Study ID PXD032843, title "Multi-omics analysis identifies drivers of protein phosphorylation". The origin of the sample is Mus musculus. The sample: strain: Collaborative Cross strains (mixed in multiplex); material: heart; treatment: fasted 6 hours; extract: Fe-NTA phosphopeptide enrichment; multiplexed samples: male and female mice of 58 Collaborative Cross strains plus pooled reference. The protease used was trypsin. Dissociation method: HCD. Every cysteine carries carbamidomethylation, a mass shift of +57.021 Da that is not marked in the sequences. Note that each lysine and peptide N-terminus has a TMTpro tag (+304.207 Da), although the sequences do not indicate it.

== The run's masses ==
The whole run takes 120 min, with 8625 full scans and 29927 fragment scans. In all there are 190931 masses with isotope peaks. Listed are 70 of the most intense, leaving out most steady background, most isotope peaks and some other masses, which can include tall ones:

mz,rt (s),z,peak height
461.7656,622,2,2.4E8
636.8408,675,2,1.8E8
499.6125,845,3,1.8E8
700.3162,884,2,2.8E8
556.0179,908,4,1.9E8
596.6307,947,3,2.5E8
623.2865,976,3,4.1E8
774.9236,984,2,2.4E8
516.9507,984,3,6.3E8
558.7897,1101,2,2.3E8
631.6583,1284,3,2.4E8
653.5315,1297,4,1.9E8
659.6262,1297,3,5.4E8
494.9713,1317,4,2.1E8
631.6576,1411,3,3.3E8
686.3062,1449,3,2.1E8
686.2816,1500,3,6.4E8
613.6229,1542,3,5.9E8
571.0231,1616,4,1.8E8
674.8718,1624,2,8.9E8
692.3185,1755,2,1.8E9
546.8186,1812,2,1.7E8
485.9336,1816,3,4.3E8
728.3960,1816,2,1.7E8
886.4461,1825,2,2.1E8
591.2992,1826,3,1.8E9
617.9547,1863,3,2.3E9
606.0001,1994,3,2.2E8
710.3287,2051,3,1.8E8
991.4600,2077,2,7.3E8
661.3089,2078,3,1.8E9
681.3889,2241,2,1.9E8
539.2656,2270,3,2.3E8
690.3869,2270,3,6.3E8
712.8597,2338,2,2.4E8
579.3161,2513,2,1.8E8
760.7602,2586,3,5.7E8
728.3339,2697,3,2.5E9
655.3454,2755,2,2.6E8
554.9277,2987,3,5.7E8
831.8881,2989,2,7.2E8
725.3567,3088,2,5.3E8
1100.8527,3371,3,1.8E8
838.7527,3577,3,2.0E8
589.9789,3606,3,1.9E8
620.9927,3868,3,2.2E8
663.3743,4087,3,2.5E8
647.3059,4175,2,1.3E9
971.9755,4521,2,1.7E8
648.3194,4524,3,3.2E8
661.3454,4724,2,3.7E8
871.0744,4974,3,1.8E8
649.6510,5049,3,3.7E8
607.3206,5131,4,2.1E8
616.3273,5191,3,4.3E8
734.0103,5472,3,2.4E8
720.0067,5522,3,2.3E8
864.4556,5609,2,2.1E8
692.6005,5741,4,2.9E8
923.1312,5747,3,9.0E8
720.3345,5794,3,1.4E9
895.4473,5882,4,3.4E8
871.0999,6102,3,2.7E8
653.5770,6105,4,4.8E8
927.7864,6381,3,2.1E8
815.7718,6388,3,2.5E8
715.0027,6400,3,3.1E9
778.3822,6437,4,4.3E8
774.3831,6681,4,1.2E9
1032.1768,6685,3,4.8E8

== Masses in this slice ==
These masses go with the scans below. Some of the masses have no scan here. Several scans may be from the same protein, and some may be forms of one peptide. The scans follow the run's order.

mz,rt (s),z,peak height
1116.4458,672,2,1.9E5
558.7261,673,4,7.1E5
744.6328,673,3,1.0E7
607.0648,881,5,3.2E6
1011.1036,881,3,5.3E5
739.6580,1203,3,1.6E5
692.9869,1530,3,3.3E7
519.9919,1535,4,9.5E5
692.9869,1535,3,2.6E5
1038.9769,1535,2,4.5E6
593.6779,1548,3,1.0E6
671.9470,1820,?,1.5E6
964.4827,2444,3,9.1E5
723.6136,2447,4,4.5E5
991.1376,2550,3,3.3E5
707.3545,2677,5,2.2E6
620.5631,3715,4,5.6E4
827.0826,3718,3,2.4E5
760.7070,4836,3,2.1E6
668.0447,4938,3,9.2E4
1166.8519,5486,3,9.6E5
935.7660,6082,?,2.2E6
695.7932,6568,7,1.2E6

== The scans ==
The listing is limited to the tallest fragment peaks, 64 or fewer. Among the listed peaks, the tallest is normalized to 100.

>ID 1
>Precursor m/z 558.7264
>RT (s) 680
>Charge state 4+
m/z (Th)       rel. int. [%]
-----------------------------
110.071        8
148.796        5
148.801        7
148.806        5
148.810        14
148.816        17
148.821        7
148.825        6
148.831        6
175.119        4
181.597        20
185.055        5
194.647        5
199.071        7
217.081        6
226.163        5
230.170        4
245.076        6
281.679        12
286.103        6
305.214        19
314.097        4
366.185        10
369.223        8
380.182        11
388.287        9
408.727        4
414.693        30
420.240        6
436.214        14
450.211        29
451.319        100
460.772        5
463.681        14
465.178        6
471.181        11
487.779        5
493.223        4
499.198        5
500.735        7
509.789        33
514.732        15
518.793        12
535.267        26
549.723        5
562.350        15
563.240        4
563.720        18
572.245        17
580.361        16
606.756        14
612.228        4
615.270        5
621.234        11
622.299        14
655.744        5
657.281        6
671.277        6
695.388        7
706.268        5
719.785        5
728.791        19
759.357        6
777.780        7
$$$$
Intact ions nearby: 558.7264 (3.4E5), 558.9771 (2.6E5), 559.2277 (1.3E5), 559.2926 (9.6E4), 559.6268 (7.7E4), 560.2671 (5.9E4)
Matched peaks:
m/z 451.319: y1
m/z 226.163: y1^2+
m/z 580.361: y2
m/z 695.388: y3
m/z 420.240: b1
m/z 535.267: b2
m/z 622.299: b3
m/z 759.357: b4
m/z 380.182: b4^2+
m/z 463.681: b5^2+
m/z 499.198: b6^2+
m/z 563.720: b7^2+
m/z 621.234: b8^2+
m/z 562.350: y2-H2O
m/z 281.679: y2-H2O^2+
m/z 414.693: b5-H3PO4^2+
m/z 450.211: b6-H3PO4^2+
m/z 514.732: b7-H3PO4^2+
m/z 572.245: b8-H3PO4^2+
m/z 612.228: b8-H2O^2+
m/z 655.744: b9-H3PO4^2+
m/z 777.780: b11-H3PO4^2+
m/z 217.081: int. ED-CO
m/z 245.076: int. ED
m/z 110.071: immonium H
m/z 305.214: whole tag
Proposed peptide: DDSHS(+79.97)AEDS(+79.97)EDEK
Probability: 0.99
From: Nuclear ubiquitous casein and cyclin-dependent kinase substrate 1 (Nucks1, Q80XU3)

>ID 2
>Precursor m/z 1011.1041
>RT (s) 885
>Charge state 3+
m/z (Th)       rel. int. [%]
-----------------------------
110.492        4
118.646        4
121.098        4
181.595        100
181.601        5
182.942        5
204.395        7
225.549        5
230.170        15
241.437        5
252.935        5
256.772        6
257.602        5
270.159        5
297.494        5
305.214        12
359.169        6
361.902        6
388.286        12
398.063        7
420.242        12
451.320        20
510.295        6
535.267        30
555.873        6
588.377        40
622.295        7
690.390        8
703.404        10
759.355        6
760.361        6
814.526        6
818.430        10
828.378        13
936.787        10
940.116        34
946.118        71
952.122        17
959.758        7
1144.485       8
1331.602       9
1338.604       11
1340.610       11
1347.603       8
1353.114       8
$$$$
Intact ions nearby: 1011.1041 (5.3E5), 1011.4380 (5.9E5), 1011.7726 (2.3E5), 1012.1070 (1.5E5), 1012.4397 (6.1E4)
Relative to scan 1, the neutral mass is about 799.41 Da heavier. Recurring here: scan 1's b1, b2, b3, b4 and y1.
Matched peaks:
m/z 451.320: y1
m/z 588.377: y2
m/z 703.404: y3
m/z 818.430: y4
m/z 690.390: y6^2+
m/z 420.242: b1
m/z 535.267: b2
m/z 622.295: b3
m/z 759.355: b4
m/z 828.378: b5-H3PO4
m/z 305.214: whole tag
Proposed peptide: DDSHS(+79.97)AEDS(+79.97)EDEKDDHK
Probability: 0.99
From: Nuclear ubiquitous casein and cyclin-dependent kinase substrate 1 (Nucks1, Q80XU3)

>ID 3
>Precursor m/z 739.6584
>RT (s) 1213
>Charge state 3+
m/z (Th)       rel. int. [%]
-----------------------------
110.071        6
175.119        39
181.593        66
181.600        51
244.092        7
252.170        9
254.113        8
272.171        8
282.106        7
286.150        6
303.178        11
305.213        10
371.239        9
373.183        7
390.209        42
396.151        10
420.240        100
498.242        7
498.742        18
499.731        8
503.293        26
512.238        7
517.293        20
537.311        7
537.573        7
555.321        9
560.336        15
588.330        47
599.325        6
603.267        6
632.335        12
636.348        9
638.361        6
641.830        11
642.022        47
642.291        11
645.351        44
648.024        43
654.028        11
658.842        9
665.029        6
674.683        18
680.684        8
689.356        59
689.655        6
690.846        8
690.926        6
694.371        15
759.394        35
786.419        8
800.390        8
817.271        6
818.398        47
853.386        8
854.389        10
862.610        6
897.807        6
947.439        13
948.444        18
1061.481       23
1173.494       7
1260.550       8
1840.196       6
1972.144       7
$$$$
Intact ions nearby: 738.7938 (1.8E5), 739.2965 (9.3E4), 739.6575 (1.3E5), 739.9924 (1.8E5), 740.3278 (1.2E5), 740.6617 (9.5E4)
Matched peaks:
m/z 175.119: y1
m/z 303.178: y2
m/z 390.209: y3
m/z 503.293: y4
m/z 632.335: y5
m/z 689.356: y6
m/z 818.398: y7
m/z 947.439: y8
m/z 1061.481: y9
m/z 420.240: b1
m/z 517.293: b2
m/z 588.330: b3
m/z 645.351: b4
m/z 759.394: b5
m/z 286.150: y2-NH3
m/z 373.183: y3-NH3
m/z 800.390: y7-H2O
m/z 1173.494: y10-NH3
m/z 560.336: a3
m/z 244.092: int. EN
m/z 305.213: whole tag
Proposed peptide: DPAGNT(+79.97)SENEEGEISQR
Probability: 0.55
Other possibilities: DPAGNTS(+79.97)ENEEGEISQR - 0.45
From: Zinc finger protein 768 (Znf768, Q8R0T2)

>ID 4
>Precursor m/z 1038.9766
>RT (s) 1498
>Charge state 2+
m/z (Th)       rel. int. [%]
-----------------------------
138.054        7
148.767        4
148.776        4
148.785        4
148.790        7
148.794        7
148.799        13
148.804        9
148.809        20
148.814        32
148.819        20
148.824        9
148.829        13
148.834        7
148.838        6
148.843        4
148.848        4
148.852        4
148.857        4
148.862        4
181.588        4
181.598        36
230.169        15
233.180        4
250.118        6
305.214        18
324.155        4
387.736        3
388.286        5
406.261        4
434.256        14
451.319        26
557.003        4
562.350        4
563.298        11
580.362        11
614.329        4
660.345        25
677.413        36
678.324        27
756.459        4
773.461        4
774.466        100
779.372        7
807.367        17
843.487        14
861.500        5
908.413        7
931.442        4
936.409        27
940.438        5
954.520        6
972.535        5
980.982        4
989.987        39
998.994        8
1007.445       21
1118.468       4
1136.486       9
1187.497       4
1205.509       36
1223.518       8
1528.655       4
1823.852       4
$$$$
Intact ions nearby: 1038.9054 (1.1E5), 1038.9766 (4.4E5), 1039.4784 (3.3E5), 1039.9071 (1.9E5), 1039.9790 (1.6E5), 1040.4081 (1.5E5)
Matched peaks:
m/z 451.319: y1
m/z 580.362: y2
m/z 677.413: y3
m/z 774.466: y4
m/z 434.256: b1
m/z 563.298: b2
m/z 678.324: b3
m/z 807.367: b4
m/z 936.409: b5
m/z 1007.445: b6
m/z 1136.486: b7
m/z 562.350: y2-H2O
m/z 756.459: y4-H2O
m/z 843.487: y5-H3PO4
m/z 972.535: y6-H3PO4
m/z 1118.468: b7-H2O
m/z 1205.509: b8-H3PO4
m/z 1528.655: b11-H3PO4
m/z 406.261: a1
m/z 779.372: a4
m/z 908.413: a5
m/z 989.987: precursor-H3PO4^2+
m/z 324.155: int. PPE
m/z 305.214: whole tag
Proposed peptide: EEDEEAES(+79.97)PPEK
Probability: 0.99
From: Nuclear ubiquitous casein and cyclin-dependent kinase substrate 1 (Nucks1, Q80XU3)

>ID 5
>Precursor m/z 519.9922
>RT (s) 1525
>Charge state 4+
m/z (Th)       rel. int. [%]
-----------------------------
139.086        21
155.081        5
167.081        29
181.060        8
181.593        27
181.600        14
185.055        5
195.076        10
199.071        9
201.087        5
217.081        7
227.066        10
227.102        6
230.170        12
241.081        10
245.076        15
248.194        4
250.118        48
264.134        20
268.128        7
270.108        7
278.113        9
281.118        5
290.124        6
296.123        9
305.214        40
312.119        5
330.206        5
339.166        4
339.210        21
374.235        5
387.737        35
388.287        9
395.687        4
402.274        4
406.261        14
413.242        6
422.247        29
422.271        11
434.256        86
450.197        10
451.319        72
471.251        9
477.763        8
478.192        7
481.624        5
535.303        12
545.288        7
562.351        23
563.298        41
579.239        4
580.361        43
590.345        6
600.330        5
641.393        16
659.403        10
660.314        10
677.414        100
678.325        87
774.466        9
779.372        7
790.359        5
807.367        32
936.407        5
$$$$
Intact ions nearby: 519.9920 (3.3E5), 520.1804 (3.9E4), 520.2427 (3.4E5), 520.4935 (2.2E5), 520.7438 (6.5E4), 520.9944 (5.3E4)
The same neutral mass as scan 4, in a different charge state and at about the same time. Recurring here: scan 4's b2, b3, b4, b5, y1, y2, y3 and y4.
Matched peaks:
m/z 451.319: y1
m/z 580.361: y2
m/z 677.414: y3
m/z 339.210: y3^2+
m/z 774.466: y4
m/z 387.737: y4^2+
m/z 434.256: b1
m/z 563.298: b2
m/z 678.325: b3
m/z 807.367: b4
m/z 936.407: b5
m/z 562.351: y2-H2O
m/z 659.403: y3-H2O
m/z 330.206: y3-H2O^2+
m/z 422.247: y5-H3PO4^2+
m/z 545.288: b2-H2O
m/z 660.314: b3-H2O
m/z 406.261: a1
m/z 535.303: a2
m/z 779.372: a4
m/z 201.087: int. EA
m/z 217.081: int. ED-CO
m/z 227.066: int. ED-H2O
m/z 227.102: int. PE
m/z 245.076: int. ED
m/z 305.214: whole tag
Proposed peptide: EEDEEAES(+79.97)PPEK
Probability: 0.99
From: Nuclear ubiquitous casein and cyclin-dependent kinase substrate 1 (Nucks1, Q80XU3)

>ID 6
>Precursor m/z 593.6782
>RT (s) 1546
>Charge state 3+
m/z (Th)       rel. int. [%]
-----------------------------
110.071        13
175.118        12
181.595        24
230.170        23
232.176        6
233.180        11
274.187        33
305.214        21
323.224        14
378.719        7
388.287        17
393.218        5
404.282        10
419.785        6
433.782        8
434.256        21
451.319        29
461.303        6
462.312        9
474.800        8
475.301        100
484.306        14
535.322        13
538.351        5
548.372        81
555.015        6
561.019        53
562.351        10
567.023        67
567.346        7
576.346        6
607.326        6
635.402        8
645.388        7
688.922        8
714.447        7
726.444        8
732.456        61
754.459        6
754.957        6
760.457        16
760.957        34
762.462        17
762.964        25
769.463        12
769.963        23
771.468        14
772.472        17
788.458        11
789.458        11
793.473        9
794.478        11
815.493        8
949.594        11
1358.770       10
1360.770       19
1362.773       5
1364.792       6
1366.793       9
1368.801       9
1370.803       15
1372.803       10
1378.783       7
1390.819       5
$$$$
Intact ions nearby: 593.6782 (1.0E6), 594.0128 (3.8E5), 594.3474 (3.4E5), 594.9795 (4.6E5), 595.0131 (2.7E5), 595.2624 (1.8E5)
Matched peaks:
m/z 451.319: y1
m/z 548.372: y2
m/z 635.402: y3
m/z 732.456: y4
m/z 434.256: b1
m/z 433.782: b2^2+
m/z 714.447: y4-H2O
m/z 815.493: y5-H3PO4
m/z 949.594: b3-H3PO4
m/z 475.301: b3-H3PO4^2+
m/z 567.346: b5-H3PO4^2+
m/z 607.326: b5-H2O^2+
m/z 561.019: precursor-H3PO4^3+
m/z 305.214: whole tag
Proposed peptide: EKT(+79.97)PSPK
Probability: 0.99
From: Nuclear ubiquitous casein and cyclin-dependent kinase substrate 1 (Nucks1, Q80XU3)

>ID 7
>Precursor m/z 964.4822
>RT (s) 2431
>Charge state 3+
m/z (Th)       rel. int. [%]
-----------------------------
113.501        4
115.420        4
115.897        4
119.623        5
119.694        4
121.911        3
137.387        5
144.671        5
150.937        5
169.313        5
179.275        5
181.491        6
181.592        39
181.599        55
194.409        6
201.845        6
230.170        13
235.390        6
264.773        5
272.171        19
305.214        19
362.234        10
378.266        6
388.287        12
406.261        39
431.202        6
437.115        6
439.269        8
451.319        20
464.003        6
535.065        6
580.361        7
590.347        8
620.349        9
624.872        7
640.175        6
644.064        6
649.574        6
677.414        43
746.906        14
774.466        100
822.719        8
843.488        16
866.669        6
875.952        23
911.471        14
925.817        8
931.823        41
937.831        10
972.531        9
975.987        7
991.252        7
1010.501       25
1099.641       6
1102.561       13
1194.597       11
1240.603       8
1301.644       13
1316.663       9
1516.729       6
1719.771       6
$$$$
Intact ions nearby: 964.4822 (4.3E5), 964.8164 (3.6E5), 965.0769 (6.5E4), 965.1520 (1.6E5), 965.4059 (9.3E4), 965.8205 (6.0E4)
Compared with scan 5, the neutral mass is about 814.49 Da heavier. Recurring here: that scan's y1, y2, y3 and y4.
Matched peaks:
m/z 451.319: y1
m/z 580.361: y2
m/z 677.414: y3
m/z 774.466: y4
m/z 406.261: b1
m/z 590.347: b3
m/z 624.872: b6^2+
m/z 746.906: b8^2+
m/z 875.952: b10^2+
m/z 911.471: b11^2+
m/z 975.987: b12^2+
m/z 843.488: y5-H3PO4
m/z 972.531: y6-H3PO4
m/z 1301.644: y9-H3PO4
m/z 1102.561: y14-H3PO4^2+
m/z 1194.597: y16-H3PO4^2+
m/z 1010.501: b13-H3PO4^2+
m/z 378.266: a1
m/z 931.823: precursor-H3PO4^3+
m/z 305.214: whole tag
Proposed peptide: TPSPKEEDEEAES(+79.97)PPEK
Probability: 0.99
From: Nuclear ubiquitous casein and cyclin-dependent kinase substrate 1 (Nucks1, Q80XU3)

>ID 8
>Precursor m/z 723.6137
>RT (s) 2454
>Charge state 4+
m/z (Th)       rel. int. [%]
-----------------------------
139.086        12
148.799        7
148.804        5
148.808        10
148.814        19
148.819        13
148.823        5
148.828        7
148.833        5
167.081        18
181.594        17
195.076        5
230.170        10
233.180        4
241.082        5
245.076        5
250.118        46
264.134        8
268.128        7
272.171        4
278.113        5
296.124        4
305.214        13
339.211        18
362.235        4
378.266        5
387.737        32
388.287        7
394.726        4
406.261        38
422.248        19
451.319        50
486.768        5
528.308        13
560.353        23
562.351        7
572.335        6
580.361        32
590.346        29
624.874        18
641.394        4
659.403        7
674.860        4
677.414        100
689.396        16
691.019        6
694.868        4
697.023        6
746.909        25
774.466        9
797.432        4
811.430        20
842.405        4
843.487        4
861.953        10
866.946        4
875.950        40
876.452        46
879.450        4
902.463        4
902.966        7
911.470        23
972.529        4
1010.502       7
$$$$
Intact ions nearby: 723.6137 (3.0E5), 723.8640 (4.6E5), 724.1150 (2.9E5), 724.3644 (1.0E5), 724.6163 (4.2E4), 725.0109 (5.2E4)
Same neutral mass as scan 7, in a different charge state and at about the same time. The peaks in common include scan 7's b6^2+, b8^2+, b10^2+, b11^2+, y1, y2, y3 and y4.
Matched peaks:
m/z 451.319: y1
m/z 580.361: y2
m/z 677.414: y3
m/z 339.211: y3^2+
m/z 774.466: y4
m/z 387.737: y4^2+
m/z 406.261: b1
m/z 590.346: b3
m/z 560.353: b5^2+
m/z 624.874: b6^2+
m/z 689.396: b7^2+
m/z 746.909: b8^2+
m/z 811.430: b9^2+
m/z 875.950: b10^2+
m/z 911.470: b11^2+
m/z 659.403: y3-H2O
m/z 843.487: y5-H3PO4
m/z 422.248: y5-H3PO4^2+
m/z 972.529: y6-H3PO4
m/z 486.768: y6-H3PO4^2+
m/z 572.335: b3-H2O
m/z 866.946: b10-H2O^2+
m/z 902.463: b11-H2O^2+
m/z 1010.502: b13-H3PO4^2+
m/z 378.266: a1
m/z 562.351: a3
m/z 245.076: int. ED
m/z 305.214: whole tag
m/z 876.452: b10^2+ 13C
m/z 902.966: b11-H2O^2+ 13C
Proposed peptide: TPSPKEEDEEAES(+79.97)PPEK
Probability: 0.99
From: Nuclear ubiquitous casein and cyclin-dependent kinase substrate 1 (Nucks1, Q80XU3)

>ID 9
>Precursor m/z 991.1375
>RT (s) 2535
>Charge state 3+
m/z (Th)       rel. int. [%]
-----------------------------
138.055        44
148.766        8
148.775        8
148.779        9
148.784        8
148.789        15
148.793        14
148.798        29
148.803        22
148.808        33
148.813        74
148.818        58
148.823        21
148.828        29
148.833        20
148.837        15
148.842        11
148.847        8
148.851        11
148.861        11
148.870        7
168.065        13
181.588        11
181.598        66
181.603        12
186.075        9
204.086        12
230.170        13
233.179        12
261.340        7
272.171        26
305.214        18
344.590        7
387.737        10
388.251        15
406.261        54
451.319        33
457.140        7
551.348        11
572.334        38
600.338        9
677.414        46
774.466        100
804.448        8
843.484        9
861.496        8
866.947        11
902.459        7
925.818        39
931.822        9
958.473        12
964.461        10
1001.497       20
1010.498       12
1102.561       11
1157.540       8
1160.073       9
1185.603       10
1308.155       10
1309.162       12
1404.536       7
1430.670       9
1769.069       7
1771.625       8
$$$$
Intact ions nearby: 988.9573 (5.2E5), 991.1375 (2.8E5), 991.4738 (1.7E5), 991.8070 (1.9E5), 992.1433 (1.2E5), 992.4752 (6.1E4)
Against scan 8, this peptide measures about 79.96 Da heavier. The peaks in common include that scan's b1, y1, y3, y4 and y4^2+. Moved by the same mass, divided by the ion's charge: scan 8's b5^2+ to 600.338.
Matched peaks:
m/z 451.319: y1
m/z 677.414: y3
m/z 774.466: y4
m/z 387.737: y4^2+
m/z 406.261: b1
m/z 600.338: b5^2+
m/z 843.484: y5-H3PO4
m/z 1102.561: y14-H3PO4^2+
m/z 572.334: b3-H3PO4
m/z 551.348: b5-H3PO4^2+
m/z 866.947: b10-H3PO4^2+
m/z 902.459: b11-H3PO4^2+
m/z 958.473: precursor-H3PO4^3+
m/z 305.214: whole tag
Proposed peptide: TPS(+79.97)PKEEDEEAES(+79.97)PPEK
Probability: 0.98
From: Nuclear ubiquitous casein and cyclin-dependent kinase substrate 1 (Nucks1, Q80XU3)

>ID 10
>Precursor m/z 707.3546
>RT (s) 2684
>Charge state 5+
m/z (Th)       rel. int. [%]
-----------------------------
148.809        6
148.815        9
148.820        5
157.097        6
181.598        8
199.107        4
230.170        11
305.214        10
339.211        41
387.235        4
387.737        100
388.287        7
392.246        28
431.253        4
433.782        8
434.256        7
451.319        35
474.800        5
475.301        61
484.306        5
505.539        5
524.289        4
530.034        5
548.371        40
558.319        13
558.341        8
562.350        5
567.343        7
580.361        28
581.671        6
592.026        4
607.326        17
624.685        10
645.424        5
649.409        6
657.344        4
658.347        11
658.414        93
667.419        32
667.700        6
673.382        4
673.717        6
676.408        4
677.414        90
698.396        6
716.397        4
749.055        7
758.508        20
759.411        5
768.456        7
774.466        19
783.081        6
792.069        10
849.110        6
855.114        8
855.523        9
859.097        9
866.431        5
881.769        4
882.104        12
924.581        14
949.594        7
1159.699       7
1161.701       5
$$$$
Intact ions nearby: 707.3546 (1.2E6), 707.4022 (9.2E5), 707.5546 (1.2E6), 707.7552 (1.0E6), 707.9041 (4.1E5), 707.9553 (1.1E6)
Compared with scan 9, the neutral mass is about 561.35 Da heavier. Shared peaks include scan 9's y1, y3, y4 and y4^2+.
Matched peaks:
m/z 451.319: y1
m/z 580.361: y2
m/z 677.414: y3
m/z 339.211: y3^2+
m/z 774.466: y4
m/z 387.737: y4^2+
m/z 431.253: y5^2+
m/z 434.256: b1
m/z 433.782: b2^2+
m/z 524.289: b3^2+
m/z 657.344: b8^3+
m/z 562.350: y2-H2O
m/z 949.594: b3-H3PO4
m/z 475.301: b3-H3PO4^2+
m/z 607.326: b5-H3PO4^2+
m/z 305.214: whole tag
Proposed peptide: EKT(+79.97)PS(+79.97)PKEEDEEAESPPEK
Probability: 0.80
Other possibilities: EKT(+79.97)PSPKEEDEEAES(+79.97)PPEK - 0.15
From: Nuclear ubiquitous casein and cyclin-dependent kinase substrate 1 (Nucks1, Q80XU3)

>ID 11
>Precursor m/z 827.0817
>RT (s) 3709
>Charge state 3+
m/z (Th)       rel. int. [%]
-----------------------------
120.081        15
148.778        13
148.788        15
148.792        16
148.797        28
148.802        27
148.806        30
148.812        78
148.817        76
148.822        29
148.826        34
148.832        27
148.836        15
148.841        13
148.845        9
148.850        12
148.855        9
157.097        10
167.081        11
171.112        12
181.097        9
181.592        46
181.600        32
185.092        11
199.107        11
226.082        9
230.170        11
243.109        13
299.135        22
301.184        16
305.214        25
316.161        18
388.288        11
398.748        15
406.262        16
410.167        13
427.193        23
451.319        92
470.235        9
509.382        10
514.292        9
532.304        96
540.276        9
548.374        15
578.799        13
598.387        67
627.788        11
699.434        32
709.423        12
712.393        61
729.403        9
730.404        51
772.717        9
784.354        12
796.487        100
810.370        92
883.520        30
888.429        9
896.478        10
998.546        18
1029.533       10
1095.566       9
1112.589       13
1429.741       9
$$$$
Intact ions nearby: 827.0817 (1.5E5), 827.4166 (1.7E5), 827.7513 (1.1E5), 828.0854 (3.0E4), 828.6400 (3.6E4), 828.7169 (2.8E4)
Matched peaks:
m/z 451.319: y1
m/z 598.387: y2
m/z 699.434: y3
m/z 796.487: y4
m/z 398.748: y4^2+
m/z 883.520: y5
m/z 998.546: y6
m/z 1112.589: y7
m/z 406.262: b1
m/z 1095.566: y7-NH3
m/z 532.304: b3-H3PO4
m/z 730.404: b5-H3PO4
m/z 810.370: b5-H2O
m/z 157.097: int. PS-CO
m/z 167.081: int. PS-H2O
m/z 171.112: int. PT-CO
m/z 181.097: int. PT-H2O
m/z 185.092: int. PS
m/z 199.107: int. PT
m/z 243.109: int. NQ
m/z 299.135: int. PSN
m/z 427.193: int. PSNQ
m/z 470.235: int. NQLN
m/z 540.276: int. PSNQL
m/z 120.081: immonium F
m/z 305.214: whole tag
Proposed peptide: TGS(+79.97)PTPSNQLNDSPTFK
Probability: 0.98
From: Histone-lysine N-methyltransferase SETD2 (Setd2, E9Q5F9)

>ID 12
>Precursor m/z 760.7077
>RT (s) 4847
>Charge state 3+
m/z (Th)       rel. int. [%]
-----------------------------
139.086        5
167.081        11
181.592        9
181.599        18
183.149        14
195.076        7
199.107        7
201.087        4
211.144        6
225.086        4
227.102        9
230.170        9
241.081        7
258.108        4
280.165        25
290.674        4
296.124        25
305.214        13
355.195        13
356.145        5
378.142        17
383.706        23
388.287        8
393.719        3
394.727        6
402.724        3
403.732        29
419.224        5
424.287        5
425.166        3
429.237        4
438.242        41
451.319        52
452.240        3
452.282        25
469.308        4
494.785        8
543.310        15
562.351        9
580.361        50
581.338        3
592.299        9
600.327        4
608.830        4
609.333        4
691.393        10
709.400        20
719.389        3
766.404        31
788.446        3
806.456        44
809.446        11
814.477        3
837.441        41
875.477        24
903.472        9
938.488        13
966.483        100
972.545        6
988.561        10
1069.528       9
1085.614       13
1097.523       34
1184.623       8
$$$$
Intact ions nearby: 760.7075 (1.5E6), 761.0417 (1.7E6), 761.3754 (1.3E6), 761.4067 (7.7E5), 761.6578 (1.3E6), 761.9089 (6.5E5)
Matched peaks:
m/z 451.319: y1
m/z 580.361: y2
m/z 709.400: y3
m/z 806.456: y4
m/z 403.732: y4^2+
m/z 592.299: y7^2+
m/z 452.282: b1
m/z 766.404: b4
m/z 837.441: b5
m/z 966.483: b6
m/z 1097.523: b7
m/z 562.351: y2-H2O
m/z 691.393: y3-H2O
m/z 788.446: y4-H2O
m/z 394.727: y4-H2O^2+
m/z 875.477: y5-H3PO4
m/z 438.242: y5-H3PO4^2+
m/z 988.561: y6-H3PO4
m/z 494.785: y6-H3PO4^2+
m/z 1085.614: y7-H3PO4
m/z 543.310: y7-H3PO4^2+
m/z 608.830: y8-H3PO4^2+
m/z 424.287: a1
m/z 809.446: a5
m/z 938.488: a6
m/z 1069.528: a7
m/z 183.149: int. PL-CO
m/z 199.107: int. PE-CO
m/z 201.087: int. AE
m/z 211.144: int. PL
m/z 227.102: int. PE
m/z 258.108: int. QE
m/z 356.145: int. PEE
m/z 378.142: int. PLS(+79.97)
m/z 305.214: whole tag
m/z 609.333: y8-H3PO4^2+ 13C
Proposed peptide: FQEGAEMPLS(+79.97)PEEK
Probability: 0.99
From: Zinc finger protein 768 (Znf768, Q8R0T2)

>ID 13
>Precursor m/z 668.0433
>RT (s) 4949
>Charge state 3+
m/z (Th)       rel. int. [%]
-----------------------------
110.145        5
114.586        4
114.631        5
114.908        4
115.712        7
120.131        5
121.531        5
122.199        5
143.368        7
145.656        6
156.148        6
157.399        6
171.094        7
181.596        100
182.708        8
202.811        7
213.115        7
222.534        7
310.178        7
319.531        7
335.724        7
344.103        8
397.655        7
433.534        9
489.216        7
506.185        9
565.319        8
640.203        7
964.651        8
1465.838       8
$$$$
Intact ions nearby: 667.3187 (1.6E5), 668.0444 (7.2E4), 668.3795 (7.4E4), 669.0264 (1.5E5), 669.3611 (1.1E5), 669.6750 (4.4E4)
Matched peaks: no assignments
Proposed peptide: unidentified

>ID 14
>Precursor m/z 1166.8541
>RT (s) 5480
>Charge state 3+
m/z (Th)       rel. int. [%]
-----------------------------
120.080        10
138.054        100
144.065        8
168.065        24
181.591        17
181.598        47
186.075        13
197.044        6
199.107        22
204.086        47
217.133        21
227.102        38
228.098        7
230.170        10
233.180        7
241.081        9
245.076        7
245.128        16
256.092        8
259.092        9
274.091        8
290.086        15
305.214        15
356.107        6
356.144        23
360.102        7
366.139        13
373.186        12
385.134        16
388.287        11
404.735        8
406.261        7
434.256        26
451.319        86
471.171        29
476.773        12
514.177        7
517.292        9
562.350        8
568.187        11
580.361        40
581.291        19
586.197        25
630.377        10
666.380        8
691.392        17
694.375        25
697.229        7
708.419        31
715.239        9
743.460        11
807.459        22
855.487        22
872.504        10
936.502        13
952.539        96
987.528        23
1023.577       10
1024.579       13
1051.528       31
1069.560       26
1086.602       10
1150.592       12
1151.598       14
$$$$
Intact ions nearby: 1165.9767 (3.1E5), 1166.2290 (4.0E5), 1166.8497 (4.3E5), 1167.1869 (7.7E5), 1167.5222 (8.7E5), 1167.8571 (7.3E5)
Matched peaks:
m/z 451.319: y1
m/z 580.361: y2
m/z 708.419: y3
m/z 855.487: y4
m/z 952.539: y5
m/z 476.773: y5^2+
m/z 1023.577: y6
m/z 434.256: b1
m/z 581.291: b2
m/z 694.375: b3
m/z 807.459: b4
m/z 936.502: b5
m/z 1051.528: b6
m/z 1150.592: b7
m/z 562.350: y2-H2O
m/z 691.392: y3-NH3
m/z 517.292: b2-CH4SO
m/z 630.377: b3-CH4SO
m/z 743.460: b4-CH4SO
m/z 872.504: b5-CH4SO
m/z 987.528: b6-CH4SO
m/z 1086.602: b7-CH4SO
m/z 406.261: a1
m/z 666.380: a3
m/z 356.144: int. EEP
m/z 360.102: int. EDD
m/z 373.186: int. PFQ
m/z 471.171: int. PEED
m/z 586.197: int. PEEDD
m/z 715.239: int. PEEDDE
m/z 120.080: immonium F
m/z 305.214: whole tag
m/z 1024.579: y6 13C
m/z 1151.598: b7 13C
Proposed peptide: EM(+15.99)LLEDVGS(+79.97)EEEPEEDDEAPFQEK
Probability: 0.99
From: Nuclear ubiquitous casein and cyclin-dependent kinase substrate 1 (Nucks1, Q80XU3)

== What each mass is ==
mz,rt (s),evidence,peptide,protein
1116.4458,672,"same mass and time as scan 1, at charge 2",DDSHS(+79.97)AEDS(+79.97)EDEK,Nucks1
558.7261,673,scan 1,DDSHS(+79.97)AEDS(+79.97)EDEK,Nucks1
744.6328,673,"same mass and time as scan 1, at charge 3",DDSHS(+79.97)AEDS(+79.97)EDEK,Nucks1
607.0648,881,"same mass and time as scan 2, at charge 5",DDSHS(+79.97)AEDS(+79.97)EDEKDDHK,Nucks1
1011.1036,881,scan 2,DDSHS(+79.97)AEDS(+79.97)EDEKDDHK,Nucks1
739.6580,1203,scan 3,DPAGNT(+79.97)SENEEGEISQR (site uncertain),Znf768
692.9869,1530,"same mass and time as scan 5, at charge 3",EEDEEAES(+79.97)PPEK,Nucks1
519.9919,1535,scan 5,EEDEEAES(+79.97)PPEK,Nucks1
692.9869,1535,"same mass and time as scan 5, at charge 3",EEDEEAES(+79.97)PPEK,Nucks1
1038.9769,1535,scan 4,EEDEEAES(+79.97)PPEK,Nucks1
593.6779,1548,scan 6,EKT(+79.97)PSPK,Nucks1
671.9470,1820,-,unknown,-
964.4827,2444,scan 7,TPSPKEEDEEAES(+79.97)PPEK,Nucks1
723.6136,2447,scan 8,TPSPKEEDEEAES(+79.97)PPEK,Nucks1
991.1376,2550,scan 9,TPS(+79.97)PKEEDEEAES(+79.97)PPEK,Nucks1
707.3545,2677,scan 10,EKT(+79.97)PS(+79.97)PKEEDEEAESPPEK (site uncertain),Nucks1
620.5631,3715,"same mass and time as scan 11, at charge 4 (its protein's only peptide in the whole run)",TGS(+79.97)PTPSNQLNDSPTFK,Setd2 (rests on one peptide)
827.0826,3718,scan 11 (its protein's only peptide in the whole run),TGS(+79.97)PTPSNQLNDSPTFK,Setd2 (rests on one peptide)
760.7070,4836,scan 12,FQEGAEMPLS(+79.97)PEEK,Znf768
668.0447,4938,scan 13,unknown,-
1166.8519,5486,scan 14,EM(+15.99)LLEDVGS(+79.97)EEEPEEDDEAPFQEK,Nucks1
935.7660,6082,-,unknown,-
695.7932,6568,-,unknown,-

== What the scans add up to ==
- Scans 1, 2, 4, 5, 6, 7, 8, 9, 10 and 14: 7 peptides of Nuclear ubiquitous casein and cyclin-dependent kinase substrate 1 (Nucks1, Q80XU3). These scans cover residues 71-87, 105-128 and 200-218 of its 234 residues.
- Scans 3 and 12: 2 peptides of Zinc finger protein 768 (Znf768, Q8R0T2). These scans cover residues 30-46 and 201-214 of its 568 residues.